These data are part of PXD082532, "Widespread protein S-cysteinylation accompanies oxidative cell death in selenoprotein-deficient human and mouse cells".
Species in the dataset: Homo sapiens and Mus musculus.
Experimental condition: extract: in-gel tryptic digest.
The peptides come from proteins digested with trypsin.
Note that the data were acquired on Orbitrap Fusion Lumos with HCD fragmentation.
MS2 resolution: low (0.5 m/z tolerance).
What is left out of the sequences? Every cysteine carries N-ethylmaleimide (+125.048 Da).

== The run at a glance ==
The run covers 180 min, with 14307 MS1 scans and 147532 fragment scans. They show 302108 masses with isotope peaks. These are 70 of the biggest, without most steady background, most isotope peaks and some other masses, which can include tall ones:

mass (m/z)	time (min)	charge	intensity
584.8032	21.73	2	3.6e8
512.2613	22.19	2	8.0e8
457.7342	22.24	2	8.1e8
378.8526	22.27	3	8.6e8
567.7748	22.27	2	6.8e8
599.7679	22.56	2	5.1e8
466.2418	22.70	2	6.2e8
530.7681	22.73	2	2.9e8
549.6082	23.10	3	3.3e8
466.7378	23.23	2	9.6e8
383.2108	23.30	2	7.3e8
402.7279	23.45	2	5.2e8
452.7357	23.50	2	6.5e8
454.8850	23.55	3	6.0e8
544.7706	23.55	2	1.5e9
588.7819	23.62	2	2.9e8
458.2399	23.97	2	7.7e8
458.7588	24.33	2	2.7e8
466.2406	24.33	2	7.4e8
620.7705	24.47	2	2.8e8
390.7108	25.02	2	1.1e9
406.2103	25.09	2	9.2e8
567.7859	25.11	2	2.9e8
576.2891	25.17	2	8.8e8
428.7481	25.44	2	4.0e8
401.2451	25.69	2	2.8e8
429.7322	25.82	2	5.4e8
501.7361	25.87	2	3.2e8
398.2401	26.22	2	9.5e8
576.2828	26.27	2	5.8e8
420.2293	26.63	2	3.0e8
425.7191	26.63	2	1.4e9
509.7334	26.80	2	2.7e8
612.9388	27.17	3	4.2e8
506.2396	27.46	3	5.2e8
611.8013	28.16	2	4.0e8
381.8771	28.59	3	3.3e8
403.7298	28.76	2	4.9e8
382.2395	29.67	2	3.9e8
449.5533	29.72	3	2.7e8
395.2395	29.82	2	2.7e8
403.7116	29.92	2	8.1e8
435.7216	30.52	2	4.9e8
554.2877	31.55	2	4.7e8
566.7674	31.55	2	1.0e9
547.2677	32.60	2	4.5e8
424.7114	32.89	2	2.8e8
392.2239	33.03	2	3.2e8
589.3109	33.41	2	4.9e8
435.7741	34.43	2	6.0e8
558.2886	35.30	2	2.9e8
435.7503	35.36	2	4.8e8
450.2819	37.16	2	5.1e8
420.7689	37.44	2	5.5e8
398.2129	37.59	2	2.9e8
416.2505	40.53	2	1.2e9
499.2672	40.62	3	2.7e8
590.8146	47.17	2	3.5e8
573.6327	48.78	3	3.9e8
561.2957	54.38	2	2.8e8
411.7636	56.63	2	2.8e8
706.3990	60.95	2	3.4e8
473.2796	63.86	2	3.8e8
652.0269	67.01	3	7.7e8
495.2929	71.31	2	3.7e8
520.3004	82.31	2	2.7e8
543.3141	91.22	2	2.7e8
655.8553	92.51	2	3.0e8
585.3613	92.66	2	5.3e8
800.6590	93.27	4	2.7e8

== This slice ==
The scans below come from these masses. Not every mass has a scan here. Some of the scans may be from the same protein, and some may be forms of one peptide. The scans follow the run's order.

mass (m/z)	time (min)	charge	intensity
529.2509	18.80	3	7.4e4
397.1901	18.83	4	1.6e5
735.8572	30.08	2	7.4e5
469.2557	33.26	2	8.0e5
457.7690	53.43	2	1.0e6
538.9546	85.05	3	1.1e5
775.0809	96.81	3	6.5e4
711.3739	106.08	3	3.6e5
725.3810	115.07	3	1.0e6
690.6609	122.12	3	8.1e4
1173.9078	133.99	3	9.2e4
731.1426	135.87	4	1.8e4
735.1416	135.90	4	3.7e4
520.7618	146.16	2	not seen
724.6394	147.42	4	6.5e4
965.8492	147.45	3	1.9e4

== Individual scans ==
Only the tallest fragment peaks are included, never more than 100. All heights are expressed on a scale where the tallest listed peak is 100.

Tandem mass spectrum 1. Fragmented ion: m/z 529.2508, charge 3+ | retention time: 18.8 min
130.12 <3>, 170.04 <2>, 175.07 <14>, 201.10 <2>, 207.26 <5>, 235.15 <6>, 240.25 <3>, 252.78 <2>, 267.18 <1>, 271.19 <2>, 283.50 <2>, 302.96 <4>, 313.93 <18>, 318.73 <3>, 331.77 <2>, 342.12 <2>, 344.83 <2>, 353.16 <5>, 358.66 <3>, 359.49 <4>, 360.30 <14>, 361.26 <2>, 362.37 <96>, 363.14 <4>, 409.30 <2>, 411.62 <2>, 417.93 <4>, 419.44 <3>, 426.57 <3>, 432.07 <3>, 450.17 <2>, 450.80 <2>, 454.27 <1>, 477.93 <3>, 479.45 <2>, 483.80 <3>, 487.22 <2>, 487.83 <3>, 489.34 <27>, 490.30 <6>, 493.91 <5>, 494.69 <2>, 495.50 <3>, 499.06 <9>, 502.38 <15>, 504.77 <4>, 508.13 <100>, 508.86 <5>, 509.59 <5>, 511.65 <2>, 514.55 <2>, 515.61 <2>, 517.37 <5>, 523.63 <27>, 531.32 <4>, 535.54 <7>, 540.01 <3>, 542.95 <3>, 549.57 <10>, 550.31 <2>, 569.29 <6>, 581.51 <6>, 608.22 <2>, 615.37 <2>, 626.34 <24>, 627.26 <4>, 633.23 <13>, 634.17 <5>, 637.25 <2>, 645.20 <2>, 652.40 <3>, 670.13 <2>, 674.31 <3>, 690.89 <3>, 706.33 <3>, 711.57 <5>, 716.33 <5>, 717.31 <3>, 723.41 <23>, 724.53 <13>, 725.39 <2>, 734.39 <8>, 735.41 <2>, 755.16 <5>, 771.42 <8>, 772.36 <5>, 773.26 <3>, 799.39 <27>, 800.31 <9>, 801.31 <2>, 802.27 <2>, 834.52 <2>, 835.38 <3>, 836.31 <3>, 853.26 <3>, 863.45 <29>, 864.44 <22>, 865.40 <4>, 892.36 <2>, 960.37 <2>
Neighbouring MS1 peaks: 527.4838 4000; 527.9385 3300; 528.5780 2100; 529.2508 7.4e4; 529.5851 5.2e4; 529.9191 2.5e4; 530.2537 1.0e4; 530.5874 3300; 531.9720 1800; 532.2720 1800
ID: M(+15.99)REAETEPHEGKR
Match probability: 0.99
Source protein: Protein BUD31 homolog (BUD31, P41223, Homo sapiens)
Fragment assignments:
175.07: y1
313.93: y5 2+
360.30: y3
361.26: y3 13C
362.37: y6 2+
487.22: b4-NH3
489.34: y4
490.30: y4 13C
523.63: precursor-H2O 3+
549.57: b9 2+
626.34: y5
627.26: y5 13C
723.41: y6
724.53: y6 13C
734.39: b6
735.41: b6 13C
863.45: b7
960.37: b8

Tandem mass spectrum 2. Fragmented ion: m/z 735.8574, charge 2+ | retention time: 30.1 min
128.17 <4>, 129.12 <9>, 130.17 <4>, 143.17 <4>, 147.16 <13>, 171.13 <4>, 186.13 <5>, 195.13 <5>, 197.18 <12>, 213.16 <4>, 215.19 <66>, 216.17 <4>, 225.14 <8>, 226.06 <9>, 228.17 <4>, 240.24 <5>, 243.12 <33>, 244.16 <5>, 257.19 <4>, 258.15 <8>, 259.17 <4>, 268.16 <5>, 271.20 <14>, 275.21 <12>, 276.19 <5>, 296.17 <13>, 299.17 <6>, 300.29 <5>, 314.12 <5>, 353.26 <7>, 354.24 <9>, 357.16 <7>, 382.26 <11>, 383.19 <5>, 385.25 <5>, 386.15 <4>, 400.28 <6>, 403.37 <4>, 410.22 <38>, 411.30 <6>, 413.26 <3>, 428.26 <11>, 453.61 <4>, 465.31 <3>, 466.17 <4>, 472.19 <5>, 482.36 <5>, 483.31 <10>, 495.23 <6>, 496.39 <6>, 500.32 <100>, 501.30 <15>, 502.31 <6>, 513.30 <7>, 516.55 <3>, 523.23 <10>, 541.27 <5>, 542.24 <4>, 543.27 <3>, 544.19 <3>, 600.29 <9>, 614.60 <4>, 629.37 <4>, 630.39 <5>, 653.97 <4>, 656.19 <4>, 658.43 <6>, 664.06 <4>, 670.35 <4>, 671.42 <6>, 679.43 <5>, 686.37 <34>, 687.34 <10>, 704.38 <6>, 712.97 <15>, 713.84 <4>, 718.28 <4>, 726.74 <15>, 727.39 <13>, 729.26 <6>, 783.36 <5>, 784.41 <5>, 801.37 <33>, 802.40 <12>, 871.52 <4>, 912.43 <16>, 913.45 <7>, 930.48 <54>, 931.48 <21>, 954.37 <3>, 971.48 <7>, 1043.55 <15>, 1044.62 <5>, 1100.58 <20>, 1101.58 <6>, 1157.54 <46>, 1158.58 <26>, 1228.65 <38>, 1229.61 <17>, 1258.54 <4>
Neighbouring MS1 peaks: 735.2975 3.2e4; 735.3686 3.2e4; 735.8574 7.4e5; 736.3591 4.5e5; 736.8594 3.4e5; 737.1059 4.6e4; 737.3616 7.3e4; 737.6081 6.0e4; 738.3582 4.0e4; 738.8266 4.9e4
ID: ELAGGLEDGEPQQK
Match probability: 0.99
Source protein: Zinc phosphodiesterase ELAC protein 2 (ELAC2, Q9BQ52, Homo sapiens)
Fragment assignments:
129.12: y1-H2O
147.16: y1
215.19: a2
225.14: b2-H2O
243.12: b2
257.19: y2-H2O
258.15: y2-NH3
275.21: y2
296.17: b3-H2O
314.12: b3
353.26: b4-H2O
354.24: b4-NH3
385.25: y3-H2O
400.28: a5
403.37: y3
410.22: b5-H2O
411.30: b5-H2O 13C
428.26: b5
482.36: y4-H2O
483.31: y4-NH3
500.32: y4
501.30: y4 13C
523.23: b6-H2O
541.27: b6
629.37: y5
670.35: b7
686.37: y6
687.34: y6 13C
726.74: precursor-H2O 2+
783.36: y7-H2O
801.37: y7
802.40: y7 13C
912.43: y8-H2O
930.48: y8
931.48: y8 13C
971.48: b10
1043.55: y9
1044.62: y9 13C
1100.58: y10
1101.58: y10 13C
1157.54: y11
1158.58: y11 13C
1228.65: y12
1229.61: y12 13C

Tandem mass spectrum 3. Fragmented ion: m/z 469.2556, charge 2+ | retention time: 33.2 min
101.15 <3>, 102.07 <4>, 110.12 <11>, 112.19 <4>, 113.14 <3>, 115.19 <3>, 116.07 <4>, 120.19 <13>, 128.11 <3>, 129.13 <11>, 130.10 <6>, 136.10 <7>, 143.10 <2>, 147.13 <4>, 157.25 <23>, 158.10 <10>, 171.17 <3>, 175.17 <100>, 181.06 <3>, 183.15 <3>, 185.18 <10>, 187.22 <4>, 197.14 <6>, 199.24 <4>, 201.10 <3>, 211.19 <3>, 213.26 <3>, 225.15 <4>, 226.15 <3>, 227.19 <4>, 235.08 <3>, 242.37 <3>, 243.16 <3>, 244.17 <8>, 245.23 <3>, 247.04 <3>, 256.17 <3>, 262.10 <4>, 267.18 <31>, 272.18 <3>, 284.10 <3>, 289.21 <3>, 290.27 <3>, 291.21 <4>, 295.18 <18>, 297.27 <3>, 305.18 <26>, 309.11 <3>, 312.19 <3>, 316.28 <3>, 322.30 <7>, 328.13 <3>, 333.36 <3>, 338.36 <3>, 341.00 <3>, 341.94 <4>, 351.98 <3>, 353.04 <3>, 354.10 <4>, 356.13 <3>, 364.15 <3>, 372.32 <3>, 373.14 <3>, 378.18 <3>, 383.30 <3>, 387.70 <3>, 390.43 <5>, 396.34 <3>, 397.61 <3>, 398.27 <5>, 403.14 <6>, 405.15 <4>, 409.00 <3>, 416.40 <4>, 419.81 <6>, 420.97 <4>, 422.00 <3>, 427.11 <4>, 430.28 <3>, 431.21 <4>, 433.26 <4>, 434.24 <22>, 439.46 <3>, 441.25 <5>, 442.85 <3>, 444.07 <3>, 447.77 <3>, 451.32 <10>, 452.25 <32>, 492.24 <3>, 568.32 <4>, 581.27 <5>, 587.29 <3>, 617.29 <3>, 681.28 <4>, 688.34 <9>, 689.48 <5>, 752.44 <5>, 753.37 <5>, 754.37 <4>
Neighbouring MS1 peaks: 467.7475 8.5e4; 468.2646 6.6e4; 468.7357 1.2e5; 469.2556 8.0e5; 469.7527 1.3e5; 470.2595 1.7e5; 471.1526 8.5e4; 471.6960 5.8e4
ID: unidentified

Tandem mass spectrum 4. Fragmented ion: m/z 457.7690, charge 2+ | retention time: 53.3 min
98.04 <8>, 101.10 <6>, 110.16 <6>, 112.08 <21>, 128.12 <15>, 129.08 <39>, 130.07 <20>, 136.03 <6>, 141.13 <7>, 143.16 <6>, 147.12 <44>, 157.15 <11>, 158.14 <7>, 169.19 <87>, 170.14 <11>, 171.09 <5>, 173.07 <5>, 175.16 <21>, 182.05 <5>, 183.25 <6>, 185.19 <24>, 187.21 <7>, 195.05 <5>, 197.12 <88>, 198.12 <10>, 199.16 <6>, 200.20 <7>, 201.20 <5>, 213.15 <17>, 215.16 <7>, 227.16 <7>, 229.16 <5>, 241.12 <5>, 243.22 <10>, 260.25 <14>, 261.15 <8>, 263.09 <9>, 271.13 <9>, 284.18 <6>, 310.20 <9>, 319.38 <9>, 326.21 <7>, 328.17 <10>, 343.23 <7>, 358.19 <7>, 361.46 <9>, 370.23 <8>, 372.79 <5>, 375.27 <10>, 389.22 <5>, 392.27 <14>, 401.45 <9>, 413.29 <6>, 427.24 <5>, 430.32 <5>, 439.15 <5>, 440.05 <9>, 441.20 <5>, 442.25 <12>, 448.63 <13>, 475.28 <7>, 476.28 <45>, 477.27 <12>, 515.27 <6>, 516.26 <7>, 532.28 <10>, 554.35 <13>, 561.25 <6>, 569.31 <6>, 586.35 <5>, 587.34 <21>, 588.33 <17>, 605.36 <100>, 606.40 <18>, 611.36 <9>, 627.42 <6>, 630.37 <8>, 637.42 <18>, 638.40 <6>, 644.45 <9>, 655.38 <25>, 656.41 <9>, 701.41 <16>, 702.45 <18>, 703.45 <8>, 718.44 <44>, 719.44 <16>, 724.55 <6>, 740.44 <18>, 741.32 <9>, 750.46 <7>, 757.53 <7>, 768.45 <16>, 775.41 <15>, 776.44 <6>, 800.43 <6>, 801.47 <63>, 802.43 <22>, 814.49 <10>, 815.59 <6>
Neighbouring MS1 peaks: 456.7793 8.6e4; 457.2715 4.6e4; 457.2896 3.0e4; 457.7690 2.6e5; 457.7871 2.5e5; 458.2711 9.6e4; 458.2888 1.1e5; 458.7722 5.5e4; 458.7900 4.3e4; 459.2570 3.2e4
ID: LVCLLTK
Match probability: 0.35
Could also be: (+42.01)-GLDLISVR, 0.20; anything else, 0.45
The evidence is split between these peptides.
Fragment assignments, assuming the first:
129.08: y1-H2O
147.12: y1
185.19: a2
213.15: b2
401.45: y6 2+
413.29: a3
554.35: b4
702.45: y5
703.45: y5 13C
750.46: b6-H2O
768.45: b6
801.47: y6
802.43: y6 13C

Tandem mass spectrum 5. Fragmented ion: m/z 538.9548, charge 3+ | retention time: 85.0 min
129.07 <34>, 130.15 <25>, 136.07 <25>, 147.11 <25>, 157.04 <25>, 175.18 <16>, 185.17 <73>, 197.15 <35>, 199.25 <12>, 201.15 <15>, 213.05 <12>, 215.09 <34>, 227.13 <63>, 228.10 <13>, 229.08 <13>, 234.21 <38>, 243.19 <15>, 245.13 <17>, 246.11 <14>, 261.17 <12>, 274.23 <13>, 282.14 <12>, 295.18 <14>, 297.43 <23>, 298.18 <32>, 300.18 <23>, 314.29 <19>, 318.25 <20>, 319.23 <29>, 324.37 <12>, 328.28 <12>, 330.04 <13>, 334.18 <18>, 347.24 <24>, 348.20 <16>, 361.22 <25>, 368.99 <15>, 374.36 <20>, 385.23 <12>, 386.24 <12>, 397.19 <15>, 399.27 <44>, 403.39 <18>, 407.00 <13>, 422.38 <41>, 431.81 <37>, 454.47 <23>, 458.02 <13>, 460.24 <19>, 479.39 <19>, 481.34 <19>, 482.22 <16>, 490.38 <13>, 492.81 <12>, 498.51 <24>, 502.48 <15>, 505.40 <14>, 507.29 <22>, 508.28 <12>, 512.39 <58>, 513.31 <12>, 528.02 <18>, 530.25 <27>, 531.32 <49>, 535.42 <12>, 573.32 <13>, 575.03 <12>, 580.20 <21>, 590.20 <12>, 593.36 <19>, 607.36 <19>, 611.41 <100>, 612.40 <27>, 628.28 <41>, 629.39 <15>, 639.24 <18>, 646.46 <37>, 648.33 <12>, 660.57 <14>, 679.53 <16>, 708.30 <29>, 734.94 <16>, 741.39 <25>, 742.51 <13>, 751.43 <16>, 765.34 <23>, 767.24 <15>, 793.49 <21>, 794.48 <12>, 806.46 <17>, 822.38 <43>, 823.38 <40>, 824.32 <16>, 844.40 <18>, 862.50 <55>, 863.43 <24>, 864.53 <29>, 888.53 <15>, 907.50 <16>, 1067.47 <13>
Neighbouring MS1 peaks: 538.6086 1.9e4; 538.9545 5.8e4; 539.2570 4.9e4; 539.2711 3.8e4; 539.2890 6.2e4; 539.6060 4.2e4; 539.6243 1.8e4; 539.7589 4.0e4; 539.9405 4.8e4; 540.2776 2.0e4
ID: (+42.01)-SLRPDPNFDALISK
Match probability: 0.75
Could also be: anything else, 0.25
Source protein: E3 ubiquitin-protein ligase RING1 (RING1, Q06587, Homo sapiens) (or a close relative), if the peptide is right
Fragment assignments:
129.07: y1-H2O
147.11: y1
215.09: a2
234.21: y2
243.19: b2
347.24: y3
397.19: y7 2+
399.27: b3
454.47: y8 2+
460.24: y4
531.32: y5
593.36: b5-H2O
611.41: b5
612.40: b5 13C
646.46: y6
708.30: b6
793.49: y7
794.48: y7 13C
822.38: b7
907.50: y8

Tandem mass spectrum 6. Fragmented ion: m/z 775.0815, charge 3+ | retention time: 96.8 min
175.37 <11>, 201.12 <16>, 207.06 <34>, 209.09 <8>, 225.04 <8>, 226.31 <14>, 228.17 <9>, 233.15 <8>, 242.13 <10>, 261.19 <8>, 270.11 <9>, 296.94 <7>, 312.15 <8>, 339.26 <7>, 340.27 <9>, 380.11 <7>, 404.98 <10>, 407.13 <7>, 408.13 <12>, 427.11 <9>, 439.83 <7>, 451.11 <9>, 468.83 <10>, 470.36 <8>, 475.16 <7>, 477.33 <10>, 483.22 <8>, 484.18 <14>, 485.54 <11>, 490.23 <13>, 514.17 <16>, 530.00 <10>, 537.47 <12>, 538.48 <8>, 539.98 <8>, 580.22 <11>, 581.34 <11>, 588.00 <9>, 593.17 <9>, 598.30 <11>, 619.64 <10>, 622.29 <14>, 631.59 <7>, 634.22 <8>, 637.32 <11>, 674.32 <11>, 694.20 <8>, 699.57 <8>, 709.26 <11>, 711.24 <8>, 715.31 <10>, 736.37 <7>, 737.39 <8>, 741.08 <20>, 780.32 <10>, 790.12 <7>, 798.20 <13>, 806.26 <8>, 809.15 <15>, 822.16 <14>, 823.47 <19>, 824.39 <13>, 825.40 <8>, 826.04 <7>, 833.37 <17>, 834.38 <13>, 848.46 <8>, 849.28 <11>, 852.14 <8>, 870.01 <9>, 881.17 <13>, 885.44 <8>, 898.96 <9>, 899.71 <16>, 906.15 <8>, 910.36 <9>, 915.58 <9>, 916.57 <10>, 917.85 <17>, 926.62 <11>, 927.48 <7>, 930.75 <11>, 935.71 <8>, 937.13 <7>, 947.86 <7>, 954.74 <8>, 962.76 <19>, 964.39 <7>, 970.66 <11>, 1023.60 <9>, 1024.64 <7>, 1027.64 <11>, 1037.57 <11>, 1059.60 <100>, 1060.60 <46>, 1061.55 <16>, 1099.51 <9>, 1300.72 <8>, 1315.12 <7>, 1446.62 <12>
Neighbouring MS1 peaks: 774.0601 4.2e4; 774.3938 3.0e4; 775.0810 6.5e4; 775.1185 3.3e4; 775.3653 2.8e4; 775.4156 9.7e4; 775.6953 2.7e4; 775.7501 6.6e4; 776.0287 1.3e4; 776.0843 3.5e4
ID: QVIQEPQLSLQPEPVFTVDR
Match probability: 0.98
Source protein: Membrane progestin receptor alpha (PAQR7, Q86WK9, Homo sapiens)
Fragment assignments:
228.17: b2
490.23: y4
581.34: b5-NH3
598.30: b5
637.32: y5
736.37: y6
823.47: b7
824.39: b7 13C
833.37: y7
917.85: b16 2+
1023.60: b9
1059.60: y9
1060.60: y9 13C
1300.72: y11

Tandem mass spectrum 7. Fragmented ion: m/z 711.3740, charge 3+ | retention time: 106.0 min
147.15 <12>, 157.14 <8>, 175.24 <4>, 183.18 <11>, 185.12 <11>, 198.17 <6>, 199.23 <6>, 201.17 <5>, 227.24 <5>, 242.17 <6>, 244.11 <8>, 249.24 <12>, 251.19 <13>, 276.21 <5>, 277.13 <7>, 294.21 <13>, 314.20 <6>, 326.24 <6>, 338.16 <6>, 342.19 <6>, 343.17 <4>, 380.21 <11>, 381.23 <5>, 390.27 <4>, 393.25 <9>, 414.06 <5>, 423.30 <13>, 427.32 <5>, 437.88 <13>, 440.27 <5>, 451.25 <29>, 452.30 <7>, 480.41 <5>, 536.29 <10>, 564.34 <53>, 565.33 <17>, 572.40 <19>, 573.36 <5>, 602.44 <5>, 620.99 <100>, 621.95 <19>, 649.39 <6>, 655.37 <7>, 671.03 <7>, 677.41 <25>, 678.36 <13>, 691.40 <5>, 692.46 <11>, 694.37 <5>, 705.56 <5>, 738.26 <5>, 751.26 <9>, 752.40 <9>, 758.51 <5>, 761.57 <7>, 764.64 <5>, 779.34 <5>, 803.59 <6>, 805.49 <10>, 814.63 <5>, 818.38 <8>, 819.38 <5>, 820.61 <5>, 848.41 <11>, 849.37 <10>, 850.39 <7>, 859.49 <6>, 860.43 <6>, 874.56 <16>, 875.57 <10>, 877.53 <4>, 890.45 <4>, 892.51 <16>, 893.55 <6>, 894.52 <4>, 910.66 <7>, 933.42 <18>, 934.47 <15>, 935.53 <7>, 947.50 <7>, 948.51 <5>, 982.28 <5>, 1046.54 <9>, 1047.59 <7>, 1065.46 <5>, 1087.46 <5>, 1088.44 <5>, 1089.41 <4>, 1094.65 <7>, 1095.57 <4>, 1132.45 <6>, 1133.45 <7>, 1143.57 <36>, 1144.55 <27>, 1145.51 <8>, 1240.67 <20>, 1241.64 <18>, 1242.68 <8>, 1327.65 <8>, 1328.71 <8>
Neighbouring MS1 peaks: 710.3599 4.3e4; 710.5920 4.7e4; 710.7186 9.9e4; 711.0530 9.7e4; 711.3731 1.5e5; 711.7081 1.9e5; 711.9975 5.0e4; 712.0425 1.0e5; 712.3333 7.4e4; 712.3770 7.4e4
ID: IHEAIIQSPPIDYFDVFK
Match probability: 0.99
Source protein: Damage-control phosphatase ARMT1 (ARMT1, Q9H993, Homo sapiens)
Fragment assignments:
147.15: y1
251.19: b2
276.21: y2-H2O
277.13: y2-NH3
294.21: y2
380.21: b3
393.25: y3
423.30: a4
451.25: b4
452.30: b4 13C
564.34: b5
565.33: b5 13C
572.40: y9 2+
620.99: y10 2+
655.37: y5
677.41: b6
678.36: b6 13C
805.49: b7
818.38: y6
819.38: y6 13C
874.56: b8-H2O
875.57: b8-H2O 13C
892.51: b8
893.55: b8 13C
933.42: y7
1046.54: y8
1047.59: y8 13C
1143.57: y9
1144.55: y9 13C
1240.67: y10
1241.64: y10 13C
1327.65: y11

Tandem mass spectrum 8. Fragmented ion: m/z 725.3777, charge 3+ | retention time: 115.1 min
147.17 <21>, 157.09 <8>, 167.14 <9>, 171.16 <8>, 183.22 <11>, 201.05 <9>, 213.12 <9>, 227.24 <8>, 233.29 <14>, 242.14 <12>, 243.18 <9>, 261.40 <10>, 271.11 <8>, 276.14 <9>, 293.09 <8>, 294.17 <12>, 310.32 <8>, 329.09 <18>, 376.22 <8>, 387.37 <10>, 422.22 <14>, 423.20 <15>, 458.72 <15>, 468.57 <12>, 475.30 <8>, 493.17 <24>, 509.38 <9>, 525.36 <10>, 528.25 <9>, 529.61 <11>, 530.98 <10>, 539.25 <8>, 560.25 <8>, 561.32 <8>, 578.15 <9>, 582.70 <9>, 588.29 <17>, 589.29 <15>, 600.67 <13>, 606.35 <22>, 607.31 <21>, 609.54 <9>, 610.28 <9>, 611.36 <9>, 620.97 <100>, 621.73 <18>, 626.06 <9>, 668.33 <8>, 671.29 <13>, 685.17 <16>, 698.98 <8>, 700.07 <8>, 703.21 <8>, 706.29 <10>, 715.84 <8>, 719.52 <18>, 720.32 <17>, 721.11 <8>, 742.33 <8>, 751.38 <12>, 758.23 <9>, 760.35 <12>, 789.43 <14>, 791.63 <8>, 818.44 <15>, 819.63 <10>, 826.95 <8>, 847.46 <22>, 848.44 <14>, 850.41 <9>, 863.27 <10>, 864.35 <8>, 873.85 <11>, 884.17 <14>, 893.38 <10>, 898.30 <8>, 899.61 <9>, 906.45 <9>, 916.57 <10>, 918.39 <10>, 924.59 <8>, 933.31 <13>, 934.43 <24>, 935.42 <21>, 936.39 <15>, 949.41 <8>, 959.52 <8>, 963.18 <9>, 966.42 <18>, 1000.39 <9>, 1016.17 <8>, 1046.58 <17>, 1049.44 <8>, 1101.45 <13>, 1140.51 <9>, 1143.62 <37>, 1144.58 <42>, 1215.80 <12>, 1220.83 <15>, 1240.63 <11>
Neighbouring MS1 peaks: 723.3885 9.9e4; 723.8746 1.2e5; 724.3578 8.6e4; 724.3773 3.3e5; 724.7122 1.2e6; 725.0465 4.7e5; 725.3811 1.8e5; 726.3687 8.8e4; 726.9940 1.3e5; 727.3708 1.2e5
Compared with scan 7, this peptide measures about 42.01 Da heavier. The peaks in common include scan 7's y1, y2, y6, y8, y9, y10 and y10 2+. Shifted by that mass: scan 7's b2 to 293.09, b3 to 422.22, b5 to 606.35, b7 to 847.46.
ID: (+42.01)-IHEAIIQSPPIDYFDVFK
Match probability: 0.85
Could also be: anything else, 0.15
Source protein: Damage-control phosphatase ARMT1 (ARMT1, Q9H993, Homo sapiens)
Fragment assignments:
147.17: y1
293.09: b2
294.17: y2
376.22: y3-NH3
422.22: b3
475.30: b4-H2O
606.35: b5
620.97: y10 2+
760.35: b13 2+
818.44: y6
847.46: b7
848.44: b7 13C
916.57: b8-H2O
1046.58: y8
1143.62: y9
1240.63: y10

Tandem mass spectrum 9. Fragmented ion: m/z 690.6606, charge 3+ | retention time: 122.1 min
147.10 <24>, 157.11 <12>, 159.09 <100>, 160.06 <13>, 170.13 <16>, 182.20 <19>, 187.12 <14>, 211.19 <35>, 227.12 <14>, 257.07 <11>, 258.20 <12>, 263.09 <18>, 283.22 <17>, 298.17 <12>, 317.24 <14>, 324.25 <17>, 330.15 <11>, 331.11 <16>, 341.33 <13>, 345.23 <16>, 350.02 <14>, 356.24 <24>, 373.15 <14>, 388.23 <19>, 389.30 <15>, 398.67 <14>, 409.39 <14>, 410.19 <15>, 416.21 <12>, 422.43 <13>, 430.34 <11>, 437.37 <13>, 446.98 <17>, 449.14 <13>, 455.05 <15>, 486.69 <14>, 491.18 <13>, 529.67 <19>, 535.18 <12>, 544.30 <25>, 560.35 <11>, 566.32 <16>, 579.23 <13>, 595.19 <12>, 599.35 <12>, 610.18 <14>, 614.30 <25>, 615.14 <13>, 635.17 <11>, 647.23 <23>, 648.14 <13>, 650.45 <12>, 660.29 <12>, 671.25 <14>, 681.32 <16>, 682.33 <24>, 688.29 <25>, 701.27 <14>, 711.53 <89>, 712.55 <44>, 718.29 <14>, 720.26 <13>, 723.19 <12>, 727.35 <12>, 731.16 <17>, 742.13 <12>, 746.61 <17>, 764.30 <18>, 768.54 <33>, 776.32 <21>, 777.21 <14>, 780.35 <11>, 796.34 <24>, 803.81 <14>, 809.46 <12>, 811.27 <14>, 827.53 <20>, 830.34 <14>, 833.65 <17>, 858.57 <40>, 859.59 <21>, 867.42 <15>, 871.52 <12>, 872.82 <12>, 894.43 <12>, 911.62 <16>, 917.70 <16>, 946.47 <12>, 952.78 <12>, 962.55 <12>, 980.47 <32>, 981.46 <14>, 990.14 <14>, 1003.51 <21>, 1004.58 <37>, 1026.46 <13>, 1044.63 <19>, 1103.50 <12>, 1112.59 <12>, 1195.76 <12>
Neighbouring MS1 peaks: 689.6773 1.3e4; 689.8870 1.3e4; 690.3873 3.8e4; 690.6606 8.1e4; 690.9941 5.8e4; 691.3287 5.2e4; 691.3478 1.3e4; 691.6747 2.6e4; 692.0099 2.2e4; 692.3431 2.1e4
ID: DM(+15.99)WPDDSYWFPLLLQK
Match probability: 0.99
Source protein: Oxidized purine nucleoside triphosphate hydrolase (NUDT1, P36639, Homo sapiens)
Fragment assignments:
147.10: y1
159.09: Imm-W
258.20: y2-NH3
263.09: b2
388.23: y3
449.14: b3
711.53: y6
712.55: y6 13C
776.32: b6 or b12-H2O 2+
858.57: y7
859.59: y7 13C
962.55: b15 2+
1044.63: y8

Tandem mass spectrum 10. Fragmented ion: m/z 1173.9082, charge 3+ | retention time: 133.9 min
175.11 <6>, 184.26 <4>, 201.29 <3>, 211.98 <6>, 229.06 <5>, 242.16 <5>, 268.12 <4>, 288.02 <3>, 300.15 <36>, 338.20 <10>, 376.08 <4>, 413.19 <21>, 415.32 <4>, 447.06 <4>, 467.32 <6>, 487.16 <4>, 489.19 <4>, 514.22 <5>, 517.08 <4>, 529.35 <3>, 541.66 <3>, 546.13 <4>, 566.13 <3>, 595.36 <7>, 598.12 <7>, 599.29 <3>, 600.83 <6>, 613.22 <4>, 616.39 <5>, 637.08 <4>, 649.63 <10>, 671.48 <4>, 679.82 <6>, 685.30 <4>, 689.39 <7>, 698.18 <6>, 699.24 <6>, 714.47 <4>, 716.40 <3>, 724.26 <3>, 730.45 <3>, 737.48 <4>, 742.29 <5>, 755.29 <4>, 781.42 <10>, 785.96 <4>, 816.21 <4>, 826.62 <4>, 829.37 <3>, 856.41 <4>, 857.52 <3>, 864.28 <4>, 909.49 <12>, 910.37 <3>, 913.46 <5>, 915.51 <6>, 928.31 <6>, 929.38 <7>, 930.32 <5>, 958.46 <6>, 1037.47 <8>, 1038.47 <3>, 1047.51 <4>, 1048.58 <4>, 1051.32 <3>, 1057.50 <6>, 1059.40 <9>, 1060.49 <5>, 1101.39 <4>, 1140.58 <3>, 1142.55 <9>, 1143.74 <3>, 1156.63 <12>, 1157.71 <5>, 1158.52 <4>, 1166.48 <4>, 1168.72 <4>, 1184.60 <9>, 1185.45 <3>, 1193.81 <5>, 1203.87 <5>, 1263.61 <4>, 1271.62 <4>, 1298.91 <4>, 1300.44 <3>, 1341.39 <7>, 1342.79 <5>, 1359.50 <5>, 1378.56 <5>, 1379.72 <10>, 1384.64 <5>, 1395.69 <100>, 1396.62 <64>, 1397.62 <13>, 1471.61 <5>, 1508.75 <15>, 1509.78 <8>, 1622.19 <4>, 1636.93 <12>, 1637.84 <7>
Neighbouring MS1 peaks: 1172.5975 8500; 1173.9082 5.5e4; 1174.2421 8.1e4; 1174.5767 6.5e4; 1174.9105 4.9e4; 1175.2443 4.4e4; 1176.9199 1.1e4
ID: DAIITCNPEEFIVEALQLPNFQQSVQEYR
Match probability: 0.99
Source protein: Zinc phosphodiesterase ELAC protein 2 (ELAC2, Q9BQ52, Homo sapiens)
Fragment assignments:
175.11: y1
300.15: b3
338.20: y2
413.19: b4
467.32: y3
514.22: b5
595.36: y4
649.63: y10 2+
742.29: b6
781.42: y6
856.41: b7
909.49: y7
910.37: y7 13C
1037.47: y8
1038.47: y8 13C
1184.60: y9
1185.45: y9 13C
1395.69: y11
1396.62: y11 13C
1471.61: b12
1508.75: y12
1509.78: y12 13C
1636.93: y13
1637.84: y13 13C

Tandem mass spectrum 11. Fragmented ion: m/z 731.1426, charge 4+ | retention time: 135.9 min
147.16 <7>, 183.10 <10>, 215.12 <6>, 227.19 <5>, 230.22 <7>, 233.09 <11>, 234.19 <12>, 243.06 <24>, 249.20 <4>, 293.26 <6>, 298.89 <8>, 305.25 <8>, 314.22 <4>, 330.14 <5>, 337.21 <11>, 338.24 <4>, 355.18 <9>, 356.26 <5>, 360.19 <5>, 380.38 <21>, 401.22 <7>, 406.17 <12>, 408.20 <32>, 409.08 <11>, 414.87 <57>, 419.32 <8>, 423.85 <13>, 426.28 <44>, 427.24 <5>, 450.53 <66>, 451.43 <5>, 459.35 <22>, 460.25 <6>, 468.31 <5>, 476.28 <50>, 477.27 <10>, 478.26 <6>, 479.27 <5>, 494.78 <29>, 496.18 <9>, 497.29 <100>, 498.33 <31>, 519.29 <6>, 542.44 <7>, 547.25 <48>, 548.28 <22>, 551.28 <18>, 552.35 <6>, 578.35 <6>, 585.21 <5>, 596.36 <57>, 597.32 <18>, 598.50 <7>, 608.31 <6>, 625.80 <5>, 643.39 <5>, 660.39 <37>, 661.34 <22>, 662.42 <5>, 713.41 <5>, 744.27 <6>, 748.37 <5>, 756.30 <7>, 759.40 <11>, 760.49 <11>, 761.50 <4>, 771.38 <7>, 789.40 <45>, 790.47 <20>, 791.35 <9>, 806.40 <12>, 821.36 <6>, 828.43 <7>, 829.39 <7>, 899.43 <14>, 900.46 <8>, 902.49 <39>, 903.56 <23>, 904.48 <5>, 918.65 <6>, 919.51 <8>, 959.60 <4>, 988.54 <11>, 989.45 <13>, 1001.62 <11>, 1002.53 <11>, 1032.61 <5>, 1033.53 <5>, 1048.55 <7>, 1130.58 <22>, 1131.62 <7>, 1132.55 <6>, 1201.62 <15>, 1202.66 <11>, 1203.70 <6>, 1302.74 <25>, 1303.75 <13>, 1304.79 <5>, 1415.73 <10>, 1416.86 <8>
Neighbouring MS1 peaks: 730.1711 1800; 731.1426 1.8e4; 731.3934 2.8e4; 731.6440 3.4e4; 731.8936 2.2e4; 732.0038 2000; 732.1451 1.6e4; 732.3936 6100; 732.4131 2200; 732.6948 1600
ID: (+26.02)-VGATAAVYSAAILEYLTAEVLELAGNASK
Match probability: 0.65
Could also be: anything else, 0.35
Source protein: Histone H2A.Z (H2AZ1, P0C0S5, Homo sapiens) (or a close relative), if the peptide is right
Fragment assignments:
147.16: y1
183.10: b2
234.19: y2
305.25: y3
337.21: b4-H2O
355.18: b4
380.38: b8 2+
401.22: y4-H2O
408.20: b5-H2O
409.08: b5-H2O 13C
419.32: y4
423.85: b9 2+
426.28: b5
427.24: b5 13C
459.35: b10 2+ or y5-NH3
476.28: y5
477.27: y5 13C
494.78: b11 2+
497.29: b6
498.33: b6 13C
547.25: y6
548.28: y6 13C
551.28: b12 2+
578.35: b7-H2O
596.36: b7
597.32: b7 13C
643.39: y7-NH3
660.39: y7
759.40: b8
771.38: y8-H2O
789.40: y8
790.47: y8 13C
828.43: b9-H2O
899.43: b10-H2O
900.46: b10-H2O 13C
902.49: y9
903.56: y9 13C
988.54: b11
1001.62: y10
1130.58: y11
1201.62: y12
1202.66: y12 13C
1302.74: y13
1303.75: y13 13C
1415.73: y14
1416.86: y14 13C

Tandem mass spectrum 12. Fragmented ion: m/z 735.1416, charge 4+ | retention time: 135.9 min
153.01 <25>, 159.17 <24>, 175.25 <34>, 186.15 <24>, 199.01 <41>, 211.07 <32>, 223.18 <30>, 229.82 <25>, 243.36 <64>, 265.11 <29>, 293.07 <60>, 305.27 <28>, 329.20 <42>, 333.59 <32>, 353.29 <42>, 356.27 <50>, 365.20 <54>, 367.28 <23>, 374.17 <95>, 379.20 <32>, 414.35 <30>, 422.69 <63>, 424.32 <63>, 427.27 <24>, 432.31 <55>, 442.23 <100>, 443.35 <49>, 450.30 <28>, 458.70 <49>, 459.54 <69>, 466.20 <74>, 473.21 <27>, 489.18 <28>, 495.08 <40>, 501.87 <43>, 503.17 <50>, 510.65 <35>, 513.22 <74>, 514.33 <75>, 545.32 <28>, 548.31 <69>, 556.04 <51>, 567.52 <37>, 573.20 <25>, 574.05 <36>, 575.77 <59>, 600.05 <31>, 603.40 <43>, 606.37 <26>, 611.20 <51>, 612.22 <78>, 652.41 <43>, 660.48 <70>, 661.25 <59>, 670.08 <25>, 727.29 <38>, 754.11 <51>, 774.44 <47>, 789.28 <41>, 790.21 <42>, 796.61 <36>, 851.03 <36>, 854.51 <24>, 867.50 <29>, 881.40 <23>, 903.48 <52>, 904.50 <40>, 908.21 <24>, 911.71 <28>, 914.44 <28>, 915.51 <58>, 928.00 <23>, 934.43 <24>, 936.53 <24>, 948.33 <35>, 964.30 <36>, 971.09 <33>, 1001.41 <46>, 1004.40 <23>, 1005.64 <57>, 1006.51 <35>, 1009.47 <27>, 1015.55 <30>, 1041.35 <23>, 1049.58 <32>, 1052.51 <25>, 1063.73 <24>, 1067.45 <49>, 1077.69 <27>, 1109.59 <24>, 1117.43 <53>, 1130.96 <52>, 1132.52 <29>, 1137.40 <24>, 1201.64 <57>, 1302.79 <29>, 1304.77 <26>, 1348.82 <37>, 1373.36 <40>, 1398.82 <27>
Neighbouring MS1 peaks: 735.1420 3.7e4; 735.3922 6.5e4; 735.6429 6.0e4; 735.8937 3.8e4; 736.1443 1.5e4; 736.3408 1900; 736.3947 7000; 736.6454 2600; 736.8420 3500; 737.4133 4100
ID: (+42.01)-VGATAAVYSAAILEYLTAEVLELAGNASK
Match probability: 0.80
Could also be: anything else, 0.20
Source protein: Histone H2A.Z (H2AZ1, P0C0S5, Homo sapiens) (or a close relative), if the peptide is right
Fragment assignments:
153.01: y3 2+
186.15: b4 2+
199.01: b2
305.27: y3
442.23: b5
513.22: b6
612.22: b7
660.48: y7
789.28: y8
790.21: y15 2+
854.51: y16 2+
1001.41: y10
1004.40: b11
1009.47: b20-H2O 2+
1201.64: y12
1302.79: y13
1398.82: y28 2+

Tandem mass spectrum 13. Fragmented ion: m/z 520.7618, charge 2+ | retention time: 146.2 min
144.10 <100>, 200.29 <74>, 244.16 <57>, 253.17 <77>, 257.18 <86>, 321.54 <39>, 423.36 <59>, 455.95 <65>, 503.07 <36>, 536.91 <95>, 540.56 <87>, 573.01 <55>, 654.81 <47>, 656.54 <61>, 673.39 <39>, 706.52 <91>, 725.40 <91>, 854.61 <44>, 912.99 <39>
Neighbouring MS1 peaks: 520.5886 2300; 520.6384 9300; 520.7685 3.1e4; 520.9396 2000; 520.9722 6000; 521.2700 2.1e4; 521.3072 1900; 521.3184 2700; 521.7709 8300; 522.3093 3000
ID: no peptide assigned

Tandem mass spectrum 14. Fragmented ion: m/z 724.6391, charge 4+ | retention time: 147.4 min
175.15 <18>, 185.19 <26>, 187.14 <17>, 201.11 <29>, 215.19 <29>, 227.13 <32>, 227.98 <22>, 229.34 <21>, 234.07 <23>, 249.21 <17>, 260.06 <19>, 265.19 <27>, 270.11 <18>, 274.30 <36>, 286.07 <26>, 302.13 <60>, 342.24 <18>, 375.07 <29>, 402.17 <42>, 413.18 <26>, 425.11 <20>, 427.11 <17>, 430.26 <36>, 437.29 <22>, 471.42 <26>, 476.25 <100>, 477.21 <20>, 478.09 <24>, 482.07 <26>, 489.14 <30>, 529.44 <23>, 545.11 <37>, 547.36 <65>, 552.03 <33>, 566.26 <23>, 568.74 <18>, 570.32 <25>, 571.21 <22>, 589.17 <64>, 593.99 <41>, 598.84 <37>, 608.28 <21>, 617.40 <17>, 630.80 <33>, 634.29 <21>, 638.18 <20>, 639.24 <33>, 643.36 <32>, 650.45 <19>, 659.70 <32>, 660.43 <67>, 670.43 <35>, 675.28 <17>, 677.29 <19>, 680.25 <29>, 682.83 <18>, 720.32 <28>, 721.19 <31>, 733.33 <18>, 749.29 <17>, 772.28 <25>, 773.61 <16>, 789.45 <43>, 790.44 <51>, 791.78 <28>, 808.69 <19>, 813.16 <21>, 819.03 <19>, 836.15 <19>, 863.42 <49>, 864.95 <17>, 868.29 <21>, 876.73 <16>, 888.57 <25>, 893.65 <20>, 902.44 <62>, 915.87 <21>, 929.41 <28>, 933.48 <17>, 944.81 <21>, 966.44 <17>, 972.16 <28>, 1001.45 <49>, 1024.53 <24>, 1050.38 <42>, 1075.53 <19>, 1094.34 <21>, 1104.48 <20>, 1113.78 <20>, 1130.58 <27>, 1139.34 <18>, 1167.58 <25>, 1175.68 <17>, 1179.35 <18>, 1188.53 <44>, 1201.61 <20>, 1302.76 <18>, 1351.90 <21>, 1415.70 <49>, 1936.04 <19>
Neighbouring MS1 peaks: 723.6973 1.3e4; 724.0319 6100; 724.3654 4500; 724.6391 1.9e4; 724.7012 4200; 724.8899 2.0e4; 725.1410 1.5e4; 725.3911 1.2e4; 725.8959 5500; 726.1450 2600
ID: VGATAAVYSAAILEYLTAEVLELAGNASK
Match probability: 0.99
Source protein: Histone H2A.Z (H2AZ1, P0C0S5, Homo sapiens) (or a close relative)
Fragment assignments:
234.07: y2
274.30: y6 2+
471.42: b6
476.25: y5
477.21: y5 13C
547.36: y6
570.32: b7
650.45: b14-H2O 2+
659.70: b14 2+
660.43: y7
720.32: precursor-H2O 4+
733.33: b8
772.28: y8-NH3
789.45: y8
902.44: y9
1001.45: y10
1075.53: b12
1130.58: y11
1188.53: b13
1201.61: y12
1302.76: y13
1415.70: y14

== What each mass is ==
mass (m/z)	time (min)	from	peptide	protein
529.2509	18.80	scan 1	M(+15.99)REAETEPHEGKR	BUD31
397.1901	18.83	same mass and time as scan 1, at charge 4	M(+15.99)REAETEPHEGKR	BUD31
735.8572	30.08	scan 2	ELAGGLEDGEPQQK	ELAC2
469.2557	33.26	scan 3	unknown	-
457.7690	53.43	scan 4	LVCLLTK (only a guess)	-
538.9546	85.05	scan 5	(+42.01)-SLRPDPNFDALISK (uncertain)	RING1 (or a close relative), if the peptide is right
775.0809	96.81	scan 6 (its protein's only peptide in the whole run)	QVIQEPQLSLQPEPVFTVDR	PAQR7 (rests on one peptide)
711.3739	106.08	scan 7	IHEAIIQSPPIDYFDVFK	ARMT1
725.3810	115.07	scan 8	(+42.01)-IHEAIIQSPPIDYFDVFK	ARMT1
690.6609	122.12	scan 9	DM(+15.99)WPDDSYWFPLLLQK	NUDT1
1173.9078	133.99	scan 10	DAIITCNPEEFIVEALQLPNFQQSVQEYR	ELAC2
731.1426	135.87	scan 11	(+26.02)-VGATAAVYSAAILEYLTAEVLELAGNASK (uncertain)	H2AZ1 (or a close relative), if the peptide is right
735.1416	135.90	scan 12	(+42.01)-VGATAAVYSAAILEYLTAEVLELAGNASK (uncertain)	H2AZ1 (or a close relative), if the peptide is right
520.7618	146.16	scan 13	unknown	-
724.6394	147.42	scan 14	VGATAAVYSAAILEYLTAEVLELAGNASK	H2AZ1 (or a close relative)
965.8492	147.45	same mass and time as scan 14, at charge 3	VGATAAVYSAAILEYLTAEVLELAGNASK	H2AZ1 (or a close relative)

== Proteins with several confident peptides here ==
- Scans 2 and 10: 2 peptides of Zinc phosphodiesterase ELAC protein 2 (ELAC2, Q9BQ52, Homo sapiens). These scans cover residues 436-464 and 798-811 of its 826 residues.